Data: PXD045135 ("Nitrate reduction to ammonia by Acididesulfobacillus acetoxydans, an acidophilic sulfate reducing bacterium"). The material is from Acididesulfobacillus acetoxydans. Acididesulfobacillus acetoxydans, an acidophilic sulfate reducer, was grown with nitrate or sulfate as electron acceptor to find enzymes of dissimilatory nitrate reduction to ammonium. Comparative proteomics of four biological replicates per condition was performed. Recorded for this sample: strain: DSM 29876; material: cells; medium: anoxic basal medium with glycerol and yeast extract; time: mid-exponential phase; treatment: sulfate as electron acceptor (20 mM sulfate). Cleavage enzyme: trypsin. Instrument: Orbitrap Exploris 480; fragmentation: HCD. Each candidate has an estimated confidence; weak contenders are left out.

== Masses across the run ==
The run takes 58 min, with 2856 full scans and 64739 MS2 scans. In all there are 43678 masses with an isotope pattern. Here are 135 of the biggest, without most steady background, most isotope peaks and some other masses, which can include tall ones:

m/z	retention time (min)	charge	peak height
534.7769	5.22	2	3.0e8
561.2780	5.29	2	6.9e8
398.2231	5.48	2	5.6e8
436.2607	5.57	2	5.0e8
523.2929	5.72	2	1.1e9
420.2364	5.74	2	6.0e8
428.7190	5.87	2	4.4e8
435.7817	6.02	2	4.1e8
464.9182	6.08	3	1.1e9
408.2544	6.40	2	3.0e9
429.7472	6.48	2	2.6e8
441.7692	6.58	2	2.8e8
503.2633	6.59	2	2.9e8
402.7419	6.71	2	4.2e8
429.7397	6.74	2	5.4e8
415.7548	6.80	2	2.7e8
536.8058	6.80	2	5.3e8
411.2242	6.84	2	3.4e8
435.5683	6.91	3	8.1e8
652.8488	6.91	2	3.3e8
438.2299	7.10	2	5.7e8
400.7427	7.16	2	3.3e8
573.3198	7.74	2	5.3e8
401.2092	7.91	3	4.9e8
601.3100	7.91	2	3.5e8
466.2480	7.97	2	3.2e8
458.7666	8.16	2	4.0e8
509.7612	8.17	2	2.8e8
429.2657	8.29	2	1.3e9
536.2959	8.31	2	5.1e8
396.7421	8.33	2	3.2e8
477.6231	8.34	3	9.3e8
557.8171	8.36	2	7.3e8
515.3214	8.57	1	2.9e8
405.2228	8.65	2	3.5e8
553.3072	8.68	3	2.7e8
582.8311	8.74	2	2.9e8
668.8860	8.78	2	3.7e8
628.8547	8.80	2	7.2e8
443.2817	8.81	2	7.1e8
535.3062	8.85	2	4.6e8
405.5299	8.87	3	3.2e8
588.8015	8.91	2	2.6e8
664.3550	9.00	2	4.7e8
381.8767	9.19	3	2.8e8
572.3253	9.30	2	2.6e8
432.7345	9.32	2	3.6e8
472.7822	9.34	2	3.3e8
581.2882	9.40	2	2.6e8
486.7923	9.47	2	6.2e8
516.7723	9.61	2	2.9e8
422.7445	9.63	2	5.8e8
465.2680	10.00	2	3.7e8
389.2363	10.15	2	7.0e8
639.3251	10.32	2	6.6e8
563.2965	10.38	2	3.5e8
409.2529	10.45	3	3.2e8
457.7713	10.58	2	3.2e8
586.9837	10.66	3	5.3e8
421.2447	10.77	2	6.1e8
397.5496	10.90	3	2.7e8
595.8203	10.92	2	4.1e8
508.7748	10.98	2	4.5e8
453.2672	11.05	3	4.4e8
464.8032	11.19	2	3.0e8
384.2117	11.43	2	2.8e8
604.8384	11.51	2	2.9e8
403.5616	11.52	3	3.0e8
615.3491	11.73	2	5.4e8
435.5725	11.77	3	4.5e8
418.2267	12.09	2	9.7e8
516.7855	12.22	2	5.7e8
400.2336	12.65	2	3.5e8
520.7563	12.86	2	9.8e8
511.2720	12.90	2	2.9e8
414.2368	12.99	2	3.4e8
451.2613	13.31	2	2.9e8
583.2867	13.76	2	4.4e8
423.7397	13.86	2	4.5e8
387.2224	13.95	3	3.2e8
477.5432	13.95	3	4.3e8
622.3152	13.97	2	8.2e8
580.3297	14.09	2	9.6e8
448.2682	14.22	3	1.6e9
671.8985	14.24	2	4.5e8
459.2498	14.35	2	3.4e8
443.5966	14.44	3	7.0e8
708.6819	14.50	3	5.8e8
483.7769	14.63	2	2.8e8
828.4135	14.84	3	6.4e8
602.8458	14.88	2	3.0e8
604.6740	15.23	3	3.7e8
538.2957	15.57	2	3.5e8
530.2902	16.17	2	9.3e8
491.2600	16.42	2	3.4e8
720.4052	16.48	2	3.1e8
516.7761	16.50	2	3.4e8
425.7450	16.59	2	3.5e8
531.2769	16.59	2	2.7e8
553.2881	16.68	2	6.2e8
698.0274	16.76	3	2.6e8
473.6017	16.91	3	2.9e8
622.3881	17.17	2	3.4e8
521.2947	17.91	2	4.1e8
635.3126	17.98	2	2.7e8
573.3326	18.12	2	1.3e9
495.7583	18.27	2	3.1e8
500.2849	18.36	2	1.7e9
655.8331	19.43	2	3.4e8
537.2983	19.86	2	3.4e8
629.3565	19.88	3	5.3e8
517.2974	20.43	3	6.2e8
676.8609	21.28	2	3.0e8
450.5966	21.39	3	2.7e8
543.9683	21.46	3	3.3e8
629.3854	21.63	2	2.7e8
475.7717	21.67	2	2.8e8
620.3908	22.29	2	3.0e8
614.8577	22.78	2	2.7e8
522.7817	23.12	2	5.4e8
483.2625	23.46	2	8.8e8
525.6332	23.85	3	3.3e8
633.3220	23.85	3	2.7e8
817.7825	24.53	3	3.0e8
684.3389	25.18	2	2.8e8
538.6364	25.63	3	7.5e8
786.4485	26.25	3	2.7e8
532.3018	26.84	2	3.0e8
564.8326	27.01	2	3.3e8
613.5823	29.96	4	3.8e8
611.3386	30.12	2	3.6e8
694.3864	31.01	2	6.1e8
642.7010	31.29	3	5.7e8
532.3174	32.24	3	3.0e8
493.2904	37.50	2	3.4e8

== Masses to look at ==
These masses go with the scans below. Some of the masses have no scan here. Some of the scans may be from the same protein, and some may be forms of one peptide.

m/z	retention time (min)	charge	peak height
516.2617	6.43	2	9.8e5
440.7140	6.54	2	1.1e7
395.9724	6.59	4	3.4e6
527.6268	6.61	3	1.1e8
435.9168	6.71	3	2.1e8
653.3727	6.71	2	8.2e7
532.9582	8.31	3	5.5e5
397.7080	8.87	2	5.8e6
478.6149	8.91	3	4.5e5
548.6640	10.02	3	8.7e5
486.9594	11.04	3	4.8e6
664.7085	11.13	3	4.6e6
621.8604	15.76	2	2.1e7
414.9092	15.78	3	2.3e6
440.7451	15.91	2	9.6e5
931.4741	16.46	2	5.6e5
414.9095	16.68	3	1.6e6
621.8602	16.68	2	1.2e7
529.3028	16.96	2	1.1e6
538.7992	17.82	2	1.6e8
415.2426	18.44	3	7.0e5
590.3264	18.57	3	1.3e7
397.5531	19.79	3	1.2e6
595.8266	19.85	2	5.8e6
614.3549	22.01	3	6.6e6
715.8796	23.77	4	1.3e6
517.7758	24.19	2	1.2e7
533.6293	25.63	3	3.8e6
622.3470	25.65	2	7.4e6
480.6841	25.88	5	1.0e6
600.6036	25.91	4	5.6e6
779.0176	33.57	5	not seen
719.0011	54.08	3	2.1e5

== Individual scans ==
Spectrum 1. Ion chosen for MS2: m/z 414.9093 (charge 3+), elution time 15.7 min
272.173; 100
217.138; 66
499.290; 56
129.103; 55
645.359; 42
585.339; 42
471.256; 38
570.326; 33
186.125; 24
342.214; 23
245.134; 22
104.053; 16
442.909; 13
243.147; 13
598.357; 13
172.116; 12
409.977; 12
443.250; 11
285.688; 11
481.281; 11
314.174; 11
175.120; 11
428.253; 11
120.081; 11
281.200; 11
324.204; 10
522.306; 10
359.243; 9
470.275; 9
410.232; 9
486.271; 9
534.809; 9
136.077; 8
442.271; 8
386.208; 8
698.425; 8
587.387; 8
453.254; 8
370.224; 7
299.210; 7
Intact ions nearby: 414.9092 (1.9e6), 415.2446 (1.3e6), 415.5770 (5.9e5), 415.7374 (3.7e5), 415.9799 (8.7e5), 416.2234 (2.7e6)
Fragment matches:
mz,ion
645.359,y(7)
186.125,b(2)
299.210,b(3)
428.253,b(4)
499.290,b(5)
598.357,b(6)
534.809,b(11)^2+
570.326,y(6)-H2O
281.200,b(3)-H2O
481.281,b(5)-H2O
243.147,int. GGK
314.174,int. IEA
342.214,int. VGGK
442.271,int. KIEA
Peptide call: GKIEAVGGKVEVG
Certainty: very high, 99%
Other possibilities: n/a
From: Large ribosomal subunit protein uL15 (rplO, A0A8S0X3J8)

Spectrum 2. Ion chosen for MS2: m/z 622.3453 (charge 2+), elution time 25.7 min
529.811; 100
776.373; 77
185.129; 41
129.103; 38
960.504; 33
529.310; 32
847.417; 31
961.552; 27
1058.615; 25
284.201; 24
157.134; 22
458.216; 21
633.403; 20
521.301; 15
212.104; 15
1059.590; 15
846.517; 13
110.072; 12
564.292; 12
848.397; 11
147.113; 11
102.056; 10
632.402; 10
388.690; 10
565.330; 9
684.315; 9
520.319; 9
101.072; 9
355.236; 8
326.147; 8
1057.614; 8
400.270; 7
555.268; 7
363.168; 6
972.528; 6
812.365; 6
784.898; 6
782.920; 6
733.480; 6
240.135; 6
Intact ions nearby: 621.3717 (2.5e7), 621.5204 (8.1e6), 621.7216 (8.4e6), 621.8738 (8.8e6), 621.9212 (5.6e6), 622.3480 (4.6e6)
Fragment matches:
mz,ion
564.292,y(5)
776.373,y(7)
388.690,y(7)^2+
847.417,y(8)
960.504,y(9)
185.129,b(2)
284.201,b(3)
157.134,a(2)
355.236,int. AVLA
Peptide call: IAVLAPDNAFGR
Certainty: high, 90%
Other possibilities: n/a
From: Branched-chain amino acid ABC transporter, branched chain amino acid-binding protein (DEACI_0032, A0A8S0X2Q5)

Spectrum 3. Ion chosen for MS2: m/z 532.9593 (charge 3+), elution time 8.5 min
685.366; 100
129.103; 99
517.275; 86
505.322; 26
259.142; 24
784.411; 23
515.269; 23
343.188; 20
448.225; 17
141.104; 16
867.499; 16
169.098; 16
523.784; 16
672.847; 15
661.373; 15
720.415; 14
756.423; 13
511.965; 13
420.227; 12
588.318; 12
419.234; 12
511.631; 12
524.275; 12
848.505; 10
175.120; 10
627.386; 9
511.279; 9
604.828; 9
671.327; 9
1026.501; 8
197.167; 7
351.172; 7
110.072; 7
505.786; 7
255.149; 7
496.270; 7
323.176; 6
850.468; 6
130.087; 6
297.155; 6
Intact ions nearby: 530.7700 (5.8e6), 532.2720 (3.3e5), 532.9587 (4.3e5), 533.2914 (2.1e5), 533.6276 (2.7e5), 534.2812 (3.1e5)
Fragment matches:
mz,ion
175.120,y(1)
420.227,y(4)
517.275,y(5)
259.142,y(5)^2+
588.318,y(6)
685.366,y(7)
343.188,y(7)^2+
604.828,y(11)^2+
661.373,y(12)^2+
671.327,b(5)
784.411,b(6)
524.275,b(4)-H2O
720.415,b(6)-CH4SO
848.505,b(7)-CH4SO
496.270,b(8)-H2O^2+
511.631,parent-CH4SO^3+
141.104,int. PA-CO
169.098,int. PA
323.176,int. PAPG
110.072,immonium H
511.965,parent-CH4SO^3+ isotope
Peptide call: M[Oxidation]KLH[Oxidation]ELKPAPGSTR
Certainty: moderate, 75%
Other possibilities: n/a
From: Large ribosomal subunit protein uL15 (rplO, A0A8S0X3J8), if the peptide is right

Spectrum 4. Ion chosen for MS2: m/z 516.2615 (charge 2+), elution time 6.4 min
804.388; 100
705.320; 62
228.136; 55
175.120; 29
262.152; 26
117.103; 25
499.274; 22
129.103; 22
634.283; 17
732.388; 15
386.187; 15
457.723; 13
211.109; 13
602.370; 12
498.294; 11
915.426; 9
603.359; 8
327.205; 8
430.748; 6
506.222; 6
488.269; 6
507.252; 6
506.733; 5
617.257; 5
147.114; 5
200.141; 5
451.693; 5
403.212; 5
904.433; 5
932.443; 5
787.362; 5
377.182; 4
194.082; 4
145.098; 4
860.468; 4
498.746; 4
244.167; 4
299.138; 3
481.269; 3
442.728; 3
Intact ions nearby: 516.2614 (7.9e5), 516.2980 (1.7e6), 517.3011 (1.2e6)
Fragment matches:
mz,ion
175.120,y(1)
262.152,y(2)
377.182,y(3)
506.222,y(4)
634.283,y(5)
705.320,y(6)
804.388,y(7)
932.443,y(8)
228.136,b(2)
327.205,b(3)
617.257,y(5)-NH3
787.362,y(7)-NH3
915.426,y(8)-NH3
457.723,y(8)-H2O^2+
211.109,b(2)-NH3
200.141,a(2)
507.252,parent-H2O^2+
Peptide call: VQVAQEDSR
Certainty: very high, 99%
Other possibilities: n/a
From: DUF4115 domain-containing protein (DEACI_2583, A0A8S0W8S8)

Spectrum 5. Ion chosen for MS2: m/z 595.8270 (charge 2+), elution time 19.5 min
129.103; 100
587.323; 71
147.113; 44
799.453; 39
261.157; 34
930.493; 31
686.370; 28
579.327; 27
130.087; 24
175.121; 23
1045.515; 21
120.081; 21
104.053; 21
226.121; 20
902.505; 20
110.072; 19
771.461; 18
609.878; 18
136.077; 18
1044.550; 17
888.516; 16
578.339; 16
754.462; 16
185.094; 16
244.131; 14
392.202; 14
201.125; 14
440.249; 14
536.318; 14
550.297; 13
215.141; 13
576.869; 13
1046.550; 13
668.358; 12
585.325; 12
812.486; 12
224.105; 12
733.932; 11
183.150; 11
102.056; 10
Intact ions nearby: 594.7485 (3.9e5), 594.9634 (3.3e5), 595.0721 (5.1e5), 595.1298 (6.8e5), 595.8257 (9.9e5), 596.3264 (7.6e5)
Fragment matches:
mz,ion
147.113,y(1)
261.157,y(2)
392.202,y(3)
585.325,b(5)
686.370,b(6)
799.453,b(7)
930.493,b(8)
1044.550,b(9)
129.103,y(1)-H2O
130.087,y(1)-NH3
244.131,y(2)-NH3
668.358,b(6)-H2O
771.461,a(7)
902.505,a(8)
587.323,parent-NH3^2+
104.053,immonium M
Peptide call: RMPSITLMNK
Certainty: very high, 99%
Other possibilities: n/a
From: RNAP delta factor (DEACI_0385, A0A8S0W1R3)

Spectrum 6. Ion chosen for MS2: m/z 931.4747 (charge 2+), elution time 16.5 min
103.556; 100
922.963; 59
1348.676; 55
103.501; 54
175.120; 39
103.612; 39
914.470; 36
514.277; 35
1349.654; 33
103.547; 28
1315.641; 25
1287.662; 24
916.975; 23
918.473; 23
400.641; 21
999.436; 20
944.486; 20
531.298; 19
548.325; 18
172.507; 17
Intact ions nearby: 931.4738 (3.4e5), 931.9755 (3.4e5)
Fragment matches:
mz,ion
175.120,y(1)
548.325,y(4)
1348.676,y(12)
514.277,b(6)
531.298,y(4)-NH3
922.963,parent-NH3^2+
Peptide call: SGGGVRPGFEGGQQPLYR
Certainty: low, 60%
Other possibilities: n/a
From: Large ribosomal subunit protein uL15 (rplO, A0A8S0X3J8), if the peptide is right

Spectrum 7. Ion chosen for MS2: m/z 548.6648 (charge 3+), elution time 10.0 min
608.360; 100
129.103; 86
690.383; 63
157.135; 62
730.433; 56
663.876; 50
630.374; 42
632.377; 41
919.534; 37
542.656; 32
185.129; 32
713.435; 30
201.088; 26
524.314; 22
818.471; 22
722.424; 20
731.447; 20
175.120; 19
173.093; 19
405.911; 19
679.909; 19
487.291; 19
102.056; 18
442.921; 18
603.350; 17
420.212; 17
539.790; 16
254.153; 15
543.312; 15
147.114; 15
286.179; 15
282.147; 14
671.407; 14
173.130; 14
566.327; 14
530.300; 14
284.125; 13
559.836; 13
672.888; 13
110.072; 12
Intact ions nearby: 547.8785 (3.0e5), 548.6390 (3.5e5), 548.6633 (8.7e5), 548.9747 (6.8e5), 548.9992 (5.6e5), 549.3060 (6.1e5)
Fragment matches:
mz,ion
147.114,y(1)
603.350,y(6)
690.383,y(7)
566.327,y(11)^2+
630.374,y(12)^2+
679.909,y(13)^2+
730.433,y(14)^2+
487.291,y(14)^3+
185.129,b(2)
286.179,b(3)
129.103,y(1)-H2O
157.135,a(2)
102.056,immonium E
Peptide call: ALTVKVDKVSEAAKGK
Certainty: high, 90%
Other possibilities: n/a
From: Large ribosomal subunit protein uL15 (rplO, A0A8S0X3J8)

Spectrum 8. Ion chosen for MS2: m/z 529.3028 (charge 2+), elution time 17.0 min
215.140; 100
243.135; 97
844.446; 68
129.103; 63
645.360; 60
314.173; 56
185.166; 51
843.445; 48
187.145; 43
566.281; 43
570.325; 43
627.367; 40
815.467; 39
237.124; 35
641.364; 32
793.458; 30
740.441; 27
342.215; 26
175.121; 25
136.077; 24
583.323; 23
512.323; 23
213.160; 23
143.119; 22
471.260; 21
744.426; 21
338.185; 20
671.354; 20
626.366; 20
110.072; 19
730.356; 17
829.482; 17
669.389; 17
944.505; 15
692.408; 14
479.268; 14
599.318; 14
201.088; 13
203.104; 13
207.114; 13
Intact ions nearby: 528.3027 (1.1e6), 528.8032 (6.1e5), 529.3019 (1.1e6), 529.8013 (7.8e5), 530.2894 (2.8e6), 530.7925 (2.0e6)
Relative to scan 1, the neutral mass is about 185.12 Da lighter. Recurring here: scan 1's y(7). Shifted by that mass: that scan's b(4) to 243.135 (b(2) here), b(5) to 314.173 (b(3) here).
Fragment matches:
mz,ion
645.360,y(7)
744.426,y(8)
815.467,y(9)
944.505,y(10)
243.135,b(2)
314.173,b(3)
570.325,y(6)-H2O
215.140,a(2)
342.215,int. VGGK
Peptide call: IEAVGGKVEVG
Certainty: high, 90%
Other possibilities: n/a
From: Large ribosomal subunit protein uL15 (rplO, A0A8S0X3J8)

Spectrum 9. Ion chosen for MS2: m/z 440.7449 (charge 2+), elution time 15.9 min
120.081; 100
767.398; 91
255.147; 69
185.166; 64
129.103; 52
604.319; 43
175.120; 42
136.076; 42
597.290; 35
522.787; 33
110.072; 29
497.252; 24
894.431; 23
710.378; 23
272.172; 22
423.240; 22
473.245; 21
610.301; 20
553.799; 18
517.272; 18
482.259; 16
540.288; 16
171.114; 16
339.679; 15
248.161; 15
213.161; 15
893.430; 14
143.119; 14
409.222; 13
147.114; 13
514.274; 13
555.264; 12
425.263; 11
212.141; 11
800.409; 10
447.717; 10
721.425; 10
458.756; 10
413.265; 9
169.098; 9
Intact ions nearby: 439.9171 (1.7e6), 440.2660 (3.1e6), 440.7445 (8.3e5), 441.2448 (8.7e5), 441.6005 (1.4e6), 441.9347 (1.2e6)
Fragment matches:
mz,ion
147.114,y(1)
248.161,y(2)
482.259,y(4)
597.290,y(5)
710.378,y(6)
767.398,y(7)
171.114,b(2)
129.103,y(1)-H2O
143.119,a(2)
136.076,immonium Y
Peptide call: LGIDYATK
Certainty: very high, 99%
Other possibilities: n/a
From: Branched-chain amino acid ABC transporter, branched chain amino acid-binding protein (DEACI_0032, A0A8S0X2Q5)

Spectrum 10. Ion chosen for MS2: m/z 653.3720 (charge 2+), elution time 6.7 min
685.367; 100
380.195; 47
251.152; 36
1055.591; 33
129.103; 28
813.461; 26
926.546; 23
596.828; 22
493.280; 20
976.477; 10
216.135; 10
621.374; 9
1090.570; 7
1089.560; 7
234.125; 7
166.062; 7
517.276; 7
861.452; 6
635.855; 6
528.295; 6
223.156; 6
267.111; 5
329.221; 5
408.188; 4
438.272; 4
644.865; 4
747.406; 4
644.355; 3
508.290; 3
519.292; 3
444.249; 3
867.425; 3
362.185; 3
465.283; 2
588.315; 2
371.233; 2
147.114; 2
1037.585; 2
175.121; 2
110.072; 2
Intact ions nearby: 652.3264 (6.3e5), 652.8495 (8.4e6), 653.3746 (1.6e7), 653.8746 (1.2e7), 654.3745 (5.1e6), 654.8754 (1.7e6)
Fragment matches:
mz,ion
175.121,y(1)
517.276,y(5)
588.315,y(6)
685.367,y(7)
813.461,y(8)
926.546,y(9)
1055.591,y(10)
528.295,y(10)^2+
596.828,y(11)^2+
251.152,b(2)
380.195,b(3)
493.280,b(4)
621.374,b(5)
1037.585,y(10)-H2O
519.292,y(10)-H2O^2+
362.185,b(3)-H2O
223.156,a(2)
465.283,a(4)
267.111,int. HE
371.233,int. ELK
508.290,int. HELK
110.072,immonium H
Peptide call: LHELKPAPGSTR
Certainty: very high, 99%
Other possibilities: n/a
From: Large ribosomal subunit protein uL15 (rplO, A0A8S0X3J8)
Further peaks fit a co-eluting peptide: SKIDGGPPDYKK, charge 2, m/z 652.85; its peaks: y(1) 147.114, b(2) 216.135, b(3) 329.221, y(3) 438.272, b(4) 444.249, y(6) 747.406, y(8) 861.452, b(9) 867.425, y(9) 976.477, y(10) 1089.560

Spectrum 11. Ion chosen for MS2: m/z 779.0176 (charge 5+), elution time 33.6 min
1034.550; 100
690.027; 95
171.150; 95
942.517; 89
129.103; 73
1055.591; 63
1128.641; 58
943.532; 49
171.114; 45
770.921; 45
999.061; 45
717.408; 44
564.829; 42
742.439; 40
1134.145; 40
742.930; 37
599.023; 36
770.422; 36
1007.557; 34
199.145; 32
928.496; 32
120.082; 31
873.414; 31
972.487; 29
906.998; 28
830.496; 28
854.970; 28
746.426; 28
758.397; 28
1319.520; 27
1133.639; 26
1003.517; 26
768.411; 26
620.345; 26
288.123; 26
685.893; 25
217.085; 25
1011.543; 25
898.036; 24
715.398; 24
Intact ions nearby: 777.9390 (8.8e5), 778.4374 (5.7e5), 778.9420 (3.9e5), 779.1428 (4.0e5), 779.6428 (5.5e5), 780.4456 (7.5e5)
Fragment matches:
mz,ion
906.998,y(15)^2+
942.517,y(16)^2+
999.061,y(17)^2+
1133.639,y(20)^2+
217.085,b(2)
288.123,b(3)
770.422,y(13)-NH3^2+
770.921,y(13)-NH3^2+ isotope
1134.145,y(20)^2+ isotope
Peptide call: TDALTGEGQPLAAAEAEGVLLAQQQAEEEARAKLQKR
Certainty: low, 60%
Other possibilities: n/a
From: Flagellar M-ring protein (DEACI_0270, A0A8S0W5A5), if the peptide is right

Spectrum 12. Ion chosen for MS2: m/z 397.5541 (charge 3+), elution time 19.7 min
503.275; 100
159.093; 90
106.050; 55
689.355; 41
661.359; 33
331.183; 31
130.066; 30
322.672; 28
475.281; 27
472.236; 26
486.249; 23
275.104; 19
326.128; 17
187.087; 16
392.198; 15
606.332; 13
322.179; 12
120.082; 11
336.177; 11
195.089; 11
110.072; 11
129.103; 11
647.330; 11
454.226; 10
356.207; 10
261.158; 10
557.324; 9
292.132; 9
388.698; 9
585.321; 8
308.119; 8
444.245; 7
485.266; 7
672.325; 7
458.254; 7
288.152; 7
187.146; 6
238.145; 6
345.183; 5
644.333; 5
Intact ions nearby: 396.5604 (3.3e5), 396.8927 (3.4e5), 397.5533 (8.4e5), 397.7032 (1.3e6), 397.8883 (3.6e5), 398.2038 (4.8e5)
The same neutral mass as scan 5, at another charge and at about the same time. Shared peaks include scan 5's b(5), y(2) and y(3).
Fragment matches:
mz,ion
261.158,y(2)
392.198,y(3)
606.332,y(5)
288.152,b(2)
472.236,b(4)
585.321,b(5)
129.103,y(1)-H2O
454.226,b(4)-H2O
444.245,a(4)
557.324,a(5)
Peptide call: RMPSITLMNK
Certainty: high, 90%
Other possibilities: n/a
From: RNAP delta factor (DEACI_0385, A0A8S0W1R3)

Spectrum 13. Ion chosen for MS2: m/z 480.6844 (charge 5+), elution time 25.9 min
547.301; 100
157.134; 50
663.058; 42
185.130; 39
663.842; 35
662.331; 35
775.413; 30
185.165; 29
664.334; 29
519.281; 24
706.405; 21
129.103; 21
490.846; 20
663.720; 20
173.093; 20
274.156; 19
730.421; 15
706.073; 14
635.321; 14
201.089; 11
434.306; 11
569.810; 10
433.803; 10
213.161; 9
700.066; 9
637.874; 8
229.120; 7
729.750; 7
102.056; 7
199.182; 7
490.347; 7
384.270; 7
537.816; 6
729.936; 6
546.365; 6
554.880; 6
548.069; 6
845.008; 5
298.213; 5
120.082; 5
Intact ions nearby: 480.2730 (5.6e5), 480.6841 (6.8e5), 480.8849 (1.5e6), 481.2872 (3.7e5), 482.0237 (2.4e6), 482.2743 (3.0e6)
Fragment matches:
mz,ion
537.816,y(10)^2+
637.874,y(12)^2+
729.936,y(14)^2+
663.058,y(19)^3+
706.073,y(20)^3+
729.750,y(21)^3+
213.161,b(2)
129.103,y(1)-H2O
185.165,a(2)
102.056,immonium E
706.405,y(20)^3+ isotope
Peptide call: VLAEGELTKALTVKVDKVSEAAK
Certainty: high, 90%
Other possibilities: n/a
From: Large ribosomal subunit protein uL15 (rplO, A0A8S0X3J8)

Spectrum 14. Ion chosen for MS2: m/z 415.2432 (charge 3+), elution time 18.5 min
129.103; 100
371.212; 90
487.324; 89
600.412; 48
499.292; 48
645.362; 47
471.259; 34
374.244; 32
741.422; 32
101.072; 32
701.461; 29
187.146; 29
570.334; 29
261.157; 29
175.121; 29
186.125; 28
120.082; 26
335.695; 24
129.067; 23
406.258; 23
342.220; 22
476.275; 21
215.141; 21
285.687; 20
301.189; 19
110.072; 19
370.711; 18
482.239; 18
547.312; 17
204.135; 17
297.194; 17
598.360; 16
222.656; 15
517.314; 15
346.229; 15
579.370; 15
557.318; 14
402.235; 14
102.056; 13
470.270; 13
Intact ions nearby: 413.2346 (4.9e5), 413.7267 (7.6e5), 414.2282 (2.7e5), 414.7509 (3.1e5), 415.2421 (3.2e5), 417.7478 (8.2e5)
Fragment matches:
mz,ion
645.362,y(7)
186.125,b(2)
499.292,b(5)
598.360,b(6)
570.334,y(6)-H2O
102.056,immonium E
Peptide call: GKIEAVGGKVEVG via the M+1 peak
Certainty: very low, 25%
Other possibilities: n/a
From: Large ribosomal subunit protein uL15 (rplO, A0A8S0X3J8), if the peptide is right

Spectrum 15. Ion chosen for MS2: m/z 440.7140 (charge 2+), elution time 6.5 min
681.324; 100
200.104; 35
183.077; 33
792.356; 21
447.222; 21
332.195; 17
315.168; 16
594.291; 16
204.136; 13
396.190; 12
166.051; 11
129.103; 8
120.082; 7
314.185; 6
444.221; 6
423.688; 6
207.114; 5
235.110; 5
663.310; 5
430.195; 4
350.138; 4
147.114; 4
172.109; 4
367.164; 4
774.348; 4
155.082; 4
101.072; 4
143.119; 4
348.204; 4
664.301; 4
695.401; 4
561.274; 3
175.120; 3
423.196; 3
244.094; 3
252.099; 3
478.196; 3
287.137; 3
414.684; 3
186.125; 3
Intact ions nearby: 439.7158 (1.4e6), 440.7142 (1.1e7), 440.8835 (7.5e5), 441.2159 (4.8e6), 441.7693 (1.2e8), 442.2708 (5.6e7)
Fragment matches:
mz,ion
147.114,y(1)
204.136,y(2)
332.195,y(3)
447.222,y(4)
594.291,y(5)
681.324,y(6)
200.104,b(2)
287.137,b(3)
129.103,y(1)-H2O
186.125,y(2)-H2O
314.185,y(3)-H2O
315.168,y(3)-NH3
430.195,y(4)-NH3
663.310,y(6)-H2O
664.301,y(6)-NH3
792.356,y(7)-NH3
396.190,y(7)-H2O^2+
183.077,b(2)-NH3
172.109,a(2)
207.114,int. SF-CO
235.110,int. SF
244.094,int. DQ
350.138,int. SFD
478.196,int. QSFD
101.072,immonium Q
120.082,immonium F
Peptide call: AQSFDQGK
Certainty: very high, 99%
Other possibilities: n/a
From: RNAP delta factor (DEACI_0385, A0A8S0W1R3)

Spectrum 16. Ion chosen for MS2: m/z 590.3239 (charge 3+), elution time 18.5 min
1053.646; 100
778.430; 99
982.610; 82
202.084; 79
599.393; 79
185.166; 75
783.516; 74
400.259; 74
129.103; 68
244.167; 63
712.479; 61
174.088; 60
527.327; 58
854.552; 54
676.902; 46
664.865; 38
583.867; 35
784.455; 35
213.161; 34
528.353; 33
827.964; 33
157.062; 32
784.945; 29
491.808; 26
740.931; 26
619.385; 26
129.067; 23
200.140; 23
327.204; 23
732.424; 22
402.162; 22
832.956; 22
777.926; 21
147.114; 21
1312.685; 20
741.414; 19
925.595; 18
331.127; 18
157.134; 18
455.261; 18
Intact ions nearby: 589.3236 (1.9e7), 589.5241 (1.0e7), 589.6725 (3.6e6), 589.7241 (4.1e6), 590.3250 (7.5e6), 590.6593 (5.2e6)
Fragment matches:
mz,ion
147.114,y(1)
400.259,y(4)
528.353,y(5)
599.393,y(6)
712.479,y(7)
783.516,y(8)
854.552,y(9)
925.595,y(10)
982.610,y(11)
491.808,y(11)^2+
1053.646,y(12)
527.327,y(12)^2+
583.867,y(13)^2+
619.385,y(14)^2+
676.902,y(15)^2+
740.931,y(16)^2+
784.455,y(17)^2+
827.964,y(18)^2+
202.084,b(2)
129.103,y(1)-H2O
732.424,y(16)-NH3^2+
174.088,a(2)
129.067,int. AG
200.140,int. AK
327.204,int. AAAI
331.127,int. SQD
402.162,int. SQDA
Peptide call: NSSQDAIAGAAAIAKPGVK
Certainty: very high, 99%
Other possibilities: n/a
From: Branched-chain amino acid ABC transporter, branched chain amino acid-binding protein (DEACI_0032, A0A8S0X2Q5)

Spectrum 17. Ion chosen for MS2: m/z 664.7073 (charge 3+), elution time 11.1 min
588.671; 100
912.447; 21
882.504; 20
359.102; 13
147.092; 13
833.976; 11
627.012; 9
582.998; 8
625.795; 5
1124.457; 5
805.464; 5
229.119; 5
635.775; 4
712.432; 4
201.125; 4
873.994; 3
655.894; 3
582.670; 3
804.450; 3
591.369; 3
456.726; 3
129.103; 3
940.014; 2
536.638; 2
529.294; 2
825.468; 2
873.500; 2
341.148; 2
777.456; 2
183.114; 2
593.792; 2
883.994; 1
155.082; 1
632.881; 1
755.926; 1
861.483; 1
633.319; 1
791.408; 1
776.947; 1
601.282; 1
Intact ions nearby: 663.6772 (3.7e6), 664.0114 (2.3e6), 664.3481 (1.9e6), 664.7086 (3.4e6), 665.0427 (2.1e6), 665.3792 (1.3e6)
Fragment matches:
mz,ion
591.369,y(10)^2+
655.894,y(11)^2+
712.432,y(12)^2+
776.947,y(13)^2+
805.464,y(14)^2+
833.976,y(15)^2+
882.504,y(16)^2+
588.671,y(16)^3+
940.014,y(17)^2+
627.012,y(17)^3+
229.119,b(2)
912.447,b(9)
825.468,y(15)-NH3^2+
873.500,y(16)-H2O^2+
873.994,y(16)-NH3^2+
201.125,a(2)
341.148,int. PGGE
777.456,y(13)^2+ isotope
Peptide call: IDPGGEIETRPIKGTRPR
Certainty: very high, 99%
Other possibilities: n/a
From: aminodeoxychorismate synthase (DEACI_1827, A0A8S0WNA5)

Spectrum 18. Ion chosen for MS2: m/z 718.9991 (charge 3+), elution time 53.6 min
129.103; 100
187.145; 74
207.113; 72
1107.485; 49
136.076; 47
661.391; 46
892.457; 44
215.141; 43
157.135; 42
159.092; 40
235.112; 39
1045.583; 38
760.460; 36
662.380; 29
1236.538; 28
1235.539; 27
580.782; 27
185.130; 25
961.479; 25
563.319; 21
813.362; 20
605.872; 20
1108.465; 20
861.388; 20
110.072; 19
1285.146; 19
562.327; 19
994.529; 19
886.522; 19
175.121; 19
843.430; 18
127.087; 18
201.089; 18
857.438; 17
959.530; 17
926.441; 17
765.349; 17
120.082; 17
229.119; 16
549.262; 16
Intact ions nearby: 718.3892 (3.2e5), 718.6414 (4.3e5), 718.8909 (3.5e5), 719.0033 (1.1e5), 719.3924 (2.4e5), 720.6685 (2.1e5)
Fragment matches: none made
Peptide call: unknown

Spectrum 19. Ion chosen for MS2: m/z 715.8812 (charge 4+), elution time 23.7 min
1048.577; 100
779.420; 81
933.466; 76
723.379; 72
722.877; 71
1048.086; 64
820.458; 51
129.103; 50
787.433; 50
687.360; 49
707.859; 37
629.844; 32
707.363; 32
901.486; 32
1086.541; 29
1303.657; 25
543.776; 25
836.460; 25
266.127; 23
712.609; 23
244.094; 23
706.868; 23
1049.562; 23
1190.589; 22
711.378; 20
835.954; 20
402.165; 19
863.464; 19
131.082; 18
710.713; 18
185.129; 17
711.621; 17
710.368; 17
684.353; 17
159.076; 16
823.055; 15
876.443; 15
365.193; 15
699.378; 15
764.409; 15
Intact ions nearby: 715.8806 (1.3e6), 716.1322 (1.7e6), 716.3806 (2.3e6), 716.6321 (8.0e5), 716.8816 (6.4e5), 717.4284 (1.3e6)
Fragment matches:
mz,ion
629.844,y(11)^2+
687.360,y(12)^2+
722.877,y(13)^2+
779.420,y(14)^2+
835.954,y(15)^2+
1048.086,y(19)^2+
787.433,y(22)^3+
820.458,y(23)^3+
863.464,y(24)^3+
901.486,y(25)^3+
159.076,b(2)
402.165,b(4)
1190.589,b(12)
1303.657,b(13)
129.103,y(1)-H2O
131.082,a(2)
711.378,parent-H2O^4+
711.621,parent-NH3^4+
185.129,int. IA
244.094,int. NE
266.127,int. AGH
365.193,int. VAGH
723.379,y(13)^2+ isotope
836.460,y(15)^2+ isotope
Peptide call: GTNEVAGHPIDVIIADSETRPDVAKQK
Certainty: high, 90%
Other possibilities: n/a
From: Branched-chain amino acid ABC transporter, branched chain amino acid-binding protein (DEACI_0032, A0A8S0X2Q5)

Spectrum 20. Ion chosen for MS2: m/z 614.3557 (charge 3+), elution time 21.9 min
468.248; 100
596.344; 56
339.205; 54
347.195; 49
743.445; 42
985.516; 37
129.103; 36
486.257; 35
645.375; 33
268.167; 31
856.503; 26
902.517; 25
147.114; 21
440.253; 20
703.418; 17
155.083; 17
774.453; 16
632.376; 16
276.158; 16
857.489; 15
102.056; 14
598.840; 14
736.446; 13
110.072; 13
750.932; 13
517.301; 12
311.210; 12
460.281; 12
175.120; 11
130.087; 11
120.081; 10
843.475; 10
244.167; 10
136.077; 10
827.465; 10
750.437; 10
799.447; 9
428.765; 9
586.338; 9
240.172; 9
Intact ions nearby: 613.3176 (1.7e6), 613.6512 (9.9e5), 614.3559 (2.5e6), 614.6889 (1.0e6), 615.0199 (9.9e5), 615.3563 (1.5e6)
Fragment matches:
mz,ion
147.114,y(1)
743.445,y(6)
428.765,y(7)^2+
598.840,y(11)^2+
645.375,b(5)
799.447,b(7)
985.516,b(9)
129.103,y(1)-H2O
130.087,y(1)-NH3
102.056,immonium E
120.081,immonium F
Peptide call: FIRIDPGGEIETRPIK
Certainty: high, 90%
Other possibilities: n/a
From: aminodeoxychorismate synthase (DEACI_1827, A0A8S0WNA5)
Further peaks fit a co-eluting peptide: KKDVLDQLGAAAETVKR, charge 3, m/z 614.69; its peaks: y(1) 175.120, y(5) 632.376, y(6) 703.418, y(7) 774.453, b(7) 827.465

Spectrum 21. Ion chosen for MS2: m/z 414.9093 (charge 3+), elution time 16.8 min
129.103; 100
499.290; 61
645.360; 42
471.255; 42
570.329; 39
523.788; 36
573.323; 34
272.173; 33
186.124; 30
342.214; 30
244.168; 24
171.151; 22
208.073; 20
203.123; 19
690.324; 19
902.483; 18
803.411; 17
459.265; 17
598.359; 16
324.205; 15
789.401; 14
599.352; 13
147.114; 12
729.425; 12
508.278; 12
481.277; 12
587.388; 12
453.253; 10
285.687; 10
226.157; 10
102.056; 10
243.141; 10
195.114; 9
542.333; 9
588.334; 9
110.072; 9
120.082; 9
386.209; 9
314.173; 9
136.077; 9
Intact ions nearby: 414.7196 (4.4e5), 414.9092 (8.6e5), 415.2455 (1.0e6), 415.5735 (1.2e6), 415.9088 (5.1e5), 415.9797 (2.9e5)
The same precursor as scan 1. The peaks in common include that scan's b(2), b(5), b(6) and y(7).
Fragment matches:
mz,ion
588.334,y(6)
645.360,y(7)
186.124,b(2)
499.290,b(5)
598.359,b(6)
570.329,y(6)-H2O
481.277,b(5)-H2O
314.173,int. IEA
342.214,int. VGGK
102.056,immonium E
Peptide call: GKIEAVGGKVEVG
Certainty: high, 90%
Other possibilities: n/a
From: Large ribosomal subunit protein uL15 (rplO, A0A8S0X3J8)

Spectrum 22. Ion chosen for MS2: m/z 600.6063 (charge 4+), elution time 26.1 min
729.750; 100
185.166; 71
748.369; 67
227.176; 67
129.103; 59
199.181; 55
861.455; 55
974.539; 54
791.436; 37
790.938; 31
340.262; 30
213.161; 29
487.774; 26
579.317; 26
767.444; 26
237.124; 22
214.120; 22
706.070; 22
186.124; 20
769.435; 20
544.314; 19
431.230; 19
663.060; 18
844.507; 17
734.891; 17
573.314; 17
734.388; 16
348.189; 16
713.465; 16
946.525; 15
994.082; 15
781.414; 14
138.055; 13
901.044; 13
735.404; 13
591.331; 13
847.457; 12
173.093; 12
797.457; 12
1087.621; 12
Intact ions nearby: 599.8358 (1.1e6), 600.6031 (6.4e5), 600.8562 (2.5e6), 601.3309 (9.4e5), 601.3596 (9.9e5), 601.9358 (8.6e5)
The same neutral mass as scan 13, at another charge and at about the same time. Recurring here: scan 13's b(2), y(19)^3+, y(20)^3+ and y(21)^3+.
Fragment matches:
mz,ion
847.457,y(8)
946.525,y(9)
844.507,y(16)^2+
901.044,y(17)^2+
994.082,y(19)^2+
663.060,y(19)^3+
706.070,y(20)^3+
729.750,y(21)^3+
767.444,y(22)^3+
213.161,b(2)
129.103,y(1)-H2O
185.166,a(2)
Peptide call: VLAEGELTKALTVKVDKVSEAAK
Certainty: high, 90%
Other possibilities: n/a
From: Large ribosomal subunit protein uL15 (rplO, A0A8S0X3J8)

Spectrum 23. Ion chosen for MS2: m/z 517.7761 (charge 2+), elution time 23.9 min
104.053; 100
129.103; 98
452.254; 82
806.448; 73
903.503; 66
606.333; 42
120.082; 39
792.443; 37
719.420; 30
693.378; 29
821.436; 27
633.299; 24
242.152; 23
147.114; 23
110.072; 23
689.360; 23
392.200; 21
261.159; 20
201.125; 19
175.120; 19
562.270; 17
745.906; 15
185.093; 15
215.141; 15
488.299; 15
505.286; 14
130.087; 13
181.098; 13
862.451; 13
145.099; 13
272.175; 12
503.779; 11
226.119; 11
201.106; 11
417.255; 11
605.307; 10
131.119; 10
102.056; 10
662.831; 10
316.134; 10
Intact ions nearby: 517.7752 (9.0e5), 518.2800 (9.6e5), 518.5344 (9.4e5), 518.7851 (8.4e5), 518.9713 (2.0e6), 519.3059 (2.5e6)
Against scan 5, the neutral mass is about 156.10 Da lighter. The peaks in common include scan 5's y(1), y(2) and y(3).
Fragment matches:
mz,ion
147.114,y(1)
261.159,y(2)
392.200,y(3)
505.286,y(4)
606.333,y(5)
719.420,y(6)
806.448,y(7)
903.503,y(8)
452.254,y(8)^2+
316.134,b(3)
129.103,y(1)-H2O
130.087,y(1)-NH3
201.106,a(2)
185.093,int. PS
201.125,int. SI
215.141,int. IT
104.053,immonium M
Peptide call: MPSITLMNK
Certainty: very high, 99%
Other possibilities: n/a
From: RNAP delta factor (DEACI_0385, A0A8S0W1R3)

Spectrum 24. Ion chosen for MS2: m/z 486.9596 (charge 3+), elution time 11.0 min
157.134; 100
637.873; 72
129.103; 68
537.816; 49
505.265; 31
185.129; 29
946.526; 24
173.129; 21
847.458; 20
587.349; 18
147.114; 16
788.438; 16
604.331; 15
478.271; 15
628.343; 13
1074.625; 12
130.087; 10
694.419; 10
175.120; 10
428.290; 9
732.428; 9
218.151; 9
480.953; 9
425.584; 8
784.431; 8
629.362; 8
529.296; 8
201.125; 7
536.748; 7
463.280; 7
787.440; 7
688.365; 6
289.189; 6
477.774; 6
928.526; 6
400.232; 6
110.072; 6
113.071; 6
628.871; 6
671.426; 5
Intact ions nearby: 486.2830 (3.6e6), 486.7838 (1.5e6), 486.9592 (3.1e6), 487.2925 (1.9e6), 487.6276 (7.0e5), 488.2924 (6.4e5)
Against scan 7, the neutral mass is about 185.12 Da lighter. Recurring here: scan 7's b(2) and y(1). Moved by the same mass, divided by the ion's charge: that scan's y(7) to 505.265 (y(5) here), y(12)^2+ to 537.816 (y(10)^2+ here), y(13)^2+ to 587.349 (y(11)^2+ here), y(14)^2+ to 637.873 (y(12)^2+ here), y(14)^3+ to 425.584 (y(12)^3+ here).
Fragment matches:
mz,ion
147.114,y(1)
218.151,y(2)
289.189,y(3)
505.265,y(5)
604.331,y(6)
732.428,y(7)
847.458,y(8)
946.526,y(9)
1074.625,y(10)
537.816,y(10)^2+
587.349,y(11)^2+
637.873,y(12)^2+
425.584,y(12)^3+
694.419,y(13)^2+
463.280,y(13)^3+
185.129,b(2)
129.103,y(1)-H2O
130.087,y(1)-NH3
201.125,y(2)-NH3
529.296,y(10)-NH3^2+
628.871,y(12)-H2O^2+
629.362,y(12)-NH3^2+
157.134,a(2)
480.953,parent-H2O^3+
428.290,int. TVKV
Peptide call: ALTVKVDKVSEAAK
Certainty: very high, 99%
Other possibilities: n/a
From: Large ribosomal subunit protein uL15 (rplO, A0A8S0X3J8)

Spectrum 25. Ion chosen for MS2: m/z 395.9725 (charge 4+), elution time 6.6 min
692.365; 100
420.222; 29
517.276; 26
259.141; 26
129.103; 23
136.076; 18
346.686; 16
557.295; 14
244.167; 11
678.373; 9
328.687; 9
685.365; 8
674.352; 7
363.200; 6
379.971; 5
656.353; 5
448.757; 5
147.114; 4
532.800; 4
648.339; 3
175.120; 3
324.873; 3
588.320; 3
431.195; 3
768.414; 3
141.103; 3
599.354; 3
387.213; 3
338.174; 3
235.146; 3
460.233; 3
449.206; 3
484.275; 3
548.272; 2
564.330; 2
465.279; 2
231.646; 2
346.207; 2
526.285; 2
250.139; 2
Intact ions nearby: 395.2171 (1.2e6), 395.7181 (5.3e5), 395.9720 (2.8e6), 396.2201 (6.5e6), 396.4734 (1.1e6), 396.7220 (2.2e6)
Compared with scan 10, the neutral mass is about 275.13 Da heavier. Shared peaks include that scan's y(1), y(5) and y(7). Shifted by that mass: that scan's b(2) to 526.285 (b(4) here), b(4) to 768.414 (b(6) here).
Fragment matches:
mz,ion
175.120,y(1)
363.200,y(3)
420.222,y(4)
517.276,y(5)
259.141,y(5)^2+
685.365,y(7)
526.285,b(4)
768.414,b(6)
448.757,b(7)^2+
532.800,b(9)^2+
250.139,y(5)-H2O^2+
379.971,parent-CH4SO^4+
Peptide call: M[Oxidation]KLHELKPAPGSTR
Certainty: very high, 99%
Other possibilities: n/a
From: Large ribosomal subunit protein uL15 (rplO, A0A8S0X3J8)

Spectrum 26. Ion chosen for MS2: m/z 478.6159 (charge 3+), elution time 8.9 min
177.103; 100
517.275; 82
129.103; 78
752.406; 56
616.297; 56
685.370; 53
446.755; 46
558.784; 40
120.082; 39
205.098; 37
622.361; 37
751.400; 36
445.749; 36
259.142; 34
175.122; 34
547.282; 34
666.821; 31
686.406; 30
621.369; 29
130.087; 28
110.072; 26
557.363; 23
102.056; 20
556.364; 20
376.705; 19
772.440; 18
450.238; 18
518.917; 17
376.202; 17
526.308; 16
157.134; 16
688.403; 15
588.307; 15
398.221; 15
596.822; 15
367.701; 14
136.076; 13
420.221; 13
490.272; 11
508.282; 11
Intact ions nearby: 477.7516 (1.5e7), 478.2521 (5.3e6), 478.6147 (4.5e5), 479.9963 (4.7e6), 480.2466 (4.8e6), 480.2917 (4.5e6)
Against scan 10, this peptide measures about 128.10 Da heavier. Shared peaks include that scan's y(1), y(5), y(6), y(7) and y(11)^2+. Moved by the same mass: scan 10's b(3) to 508.282 (b(4) here), b(4) to 621.369 (b(5) here).
Fragment matches:
mz,ion
175.122,y(1)
420.221,y(4)
517.275,y(5)
259.142,y(5)^2+
588.307,y(6)
685.370,y(7)
596.822,y(11)^2+
508.282,b(4)
621.369,b(5)
398.221,y(8)-H2O^2+
490.272,b(4)-H2O
102.056,immonium E
110.072,immonium H
Peptide call: KLHELKPAPGSTR
Certainty: very high, 99%
Other possibilities: n/a
From: Large ribosomal subunit protein uL15 (rplO, A0A8S0X3J8)

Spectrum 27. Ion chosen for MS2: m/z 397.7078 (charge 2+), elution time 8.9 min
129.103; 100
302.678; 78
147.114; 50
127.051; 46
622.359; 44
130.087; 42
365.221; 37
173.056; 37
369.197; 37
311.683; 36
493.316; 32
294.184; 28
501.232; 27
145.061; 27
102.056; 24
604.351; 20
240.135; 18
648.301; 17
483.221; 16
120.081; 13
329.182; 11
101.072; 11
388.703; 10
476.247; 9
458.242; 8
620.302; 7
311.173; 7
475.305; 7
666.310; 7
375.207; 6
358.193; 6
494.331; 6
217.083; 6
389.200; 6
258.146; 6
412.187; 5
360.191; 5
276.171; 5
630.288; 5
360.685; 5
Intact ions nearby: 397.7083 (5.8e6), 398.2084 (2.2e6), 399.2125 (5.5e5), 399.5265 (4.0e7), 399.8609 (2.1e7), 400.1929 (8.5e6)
Fragment matches:
mz,ion
147.114,y(1)
294.184,y(2)
365.221,y(3)
493.316,y(4)
622.359,y(5)
311.683,y(5)^2+
173.056,b(2)
501.232,b(5)
648.301,b(6)
129.103,y(1)-H2O
130.087,y(1)-NH3
276.171,y(2)-H2O
475.305,y(4)-H2O
604.351,y(5)-H2O
302.678,y(5)-H2O^2+
412.187,b(4)-H2O
483.221,b(5)-H2O
630.288,b(6)-H2O
145.061,a(2)
388.703,parent-H2O^2+
240.135,int. EK-H2O
258.146,int. EK
311.173,int. EKA-H2O
329.182,int. EKA
102.056,immonium E
120.081,immonium F
Peptide call: DGEKAFK
Certainty: high, 90%
Other possibilities: GDEKAFK, very low, 5%
From: Branched-chain amino acid ABC transporter, branched chain amino acid-binding protein (DEACI_0032, A0A8S0X2Q5)

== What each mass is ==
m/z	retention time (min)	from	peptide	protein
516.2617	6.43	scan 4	VQVAQEDSR	DUF4115 domain-containing protein (A0A8S0W8S8)
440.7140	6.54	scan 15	AQSFDQGK	RNAP delta factor (A0A8S0W1R3)
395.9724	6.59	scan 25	M[Oxidation]KLHELKPAPGSTR	rplO
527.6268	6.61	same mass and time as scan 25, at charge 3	M[Oxidation]KLHELKPAPGSTR	rplO
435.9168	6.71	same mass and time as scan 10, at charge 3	LHELKPAPGSTR	rplO
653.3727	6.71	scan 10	LHELKPAPGSTR	rplO
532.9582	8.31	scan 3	M[Oxidation]KLH[Oxidation]ELKPAPGSTR (uncertain)	rplO, if the peptide is right
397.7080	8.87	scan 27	DGEKAFK	Branched-chain amino acid ABC transporter, branched chain amino acid-binding protein (A0A8S0X2Q5)
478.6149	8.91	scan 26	KLHELKPAPGSTR	rplO
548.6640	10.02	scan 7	ALTVKVDKVSEAAKGK	rplO
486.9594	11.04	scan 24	ALTVKVDKVSEAAK	rplO
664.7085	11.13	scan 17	IDPGGEIETRPIKGTRPR	aminodeoxychorismate synthase (A0A8S0WNA5)
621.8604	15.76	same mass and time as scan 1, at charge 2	GKIEAVGGKVEVG	rplO
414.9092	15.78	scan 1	GKIEAVGGKVEVG	rplO
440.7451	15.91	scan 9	LGIDYATK	Branched-chain amino acid ABC transporter, branched chain amino acid-binding protein (A0A8S0X2Q5)
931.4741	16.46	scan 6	SGGGVRPGFEGGQQPLYR (uncertain)	rplO, if the peptide is right
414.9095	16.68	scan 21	GKIEAVGGKVEVG	rplO
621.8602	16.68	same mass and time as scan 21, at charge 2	GKIEAVGGKVEVG	rplO
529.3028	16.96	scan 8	IEAVGGKVEVG	rplO
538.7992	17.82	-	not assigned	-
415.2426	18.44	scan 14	GKIEAVGGKVEVG via the M+1 peak (only a guess)	rplO, if the peptide is right
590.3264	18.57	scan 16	NSSQDAIAGAAAIAKPGVK	Branched-chain amino acid ABC transporter, branched chain amino acid-binding protein (A0A8S0X2Q5)
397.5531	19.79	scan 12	RMPSITLMNK	RNAP delta factor (A0A8S0W1R3)
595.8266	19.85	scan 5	RMPSITLMNK	RNAP delta factor (A0A8S0W1R3)
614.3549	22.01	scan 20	FIRIDPGGEIETRPIK	aminodeoxychorismate synthase (A0A8S0WNA5)
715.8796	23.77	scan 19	GTNEVAGHPIDVIIADSETRPDVAKQK	Branched-chain amino acid ABC transporter, branched chain amino acid-binding protein (A0A8S0X2Q5)
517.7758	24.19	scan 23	MPSITLMNK	RNAP delta factor (A0A8S0W1R3)
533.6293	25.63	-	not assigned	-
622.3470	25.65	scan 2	IAVLAPDNAFGR	Branched-chain amino acid ABC transporter, branched chain amino acid-binding protein (A0A8S0X2Q5)
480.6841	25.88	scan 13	VLAEGELTKALTVKVDKVSEAAK	rplO
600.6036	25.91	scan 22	VLAEGELTKALTVKVDKVSEAAK	rplO
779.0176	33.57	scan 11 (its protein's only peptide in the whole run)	TDALTGEGQPLAAAEAEGVLLAQQQAEEEARAKLQKR (uncertain)	Flagellar M-ring protein (A0A8S0W5A5), if the peptide is right (rests on one peptide)
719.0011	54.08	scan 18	not assigned	-

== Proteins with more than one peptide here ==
- Scans 1, 7, 8, 10, 13, 21, 22, 24, 25 and 26: 8 peptides of Large ribosomal subunit protein uL15 (rplO, A0A8S0X3J8). These scans cover residues 1-14 and 112-147 of its 147 residues. Scans 3, 6 and 14 may belong here too.
- Scans 2, 9, 16, 19 and 27: 5 peptides of Branched-chain amino acid ABC transporter, branched chain amino acid-binding protein (DEACI_0032, A0A8S0X2Q5). These scans cover residues 69-103 and 164-201 of its 409 residues.
- Scans 5, 12, 15 and 23: 3 peptides of RNAP delta factor (DEACI_0385, A0A8S0W1R3). These scans cover residues 2-9 and 83-92 of its 160 residues.
- Scans 17 and 20: 2 peptides of aminodeoxychorismate synthase (DEACI_1827, A0A8S0WNA5). These scans cover residues 483-503 of its 687 residues.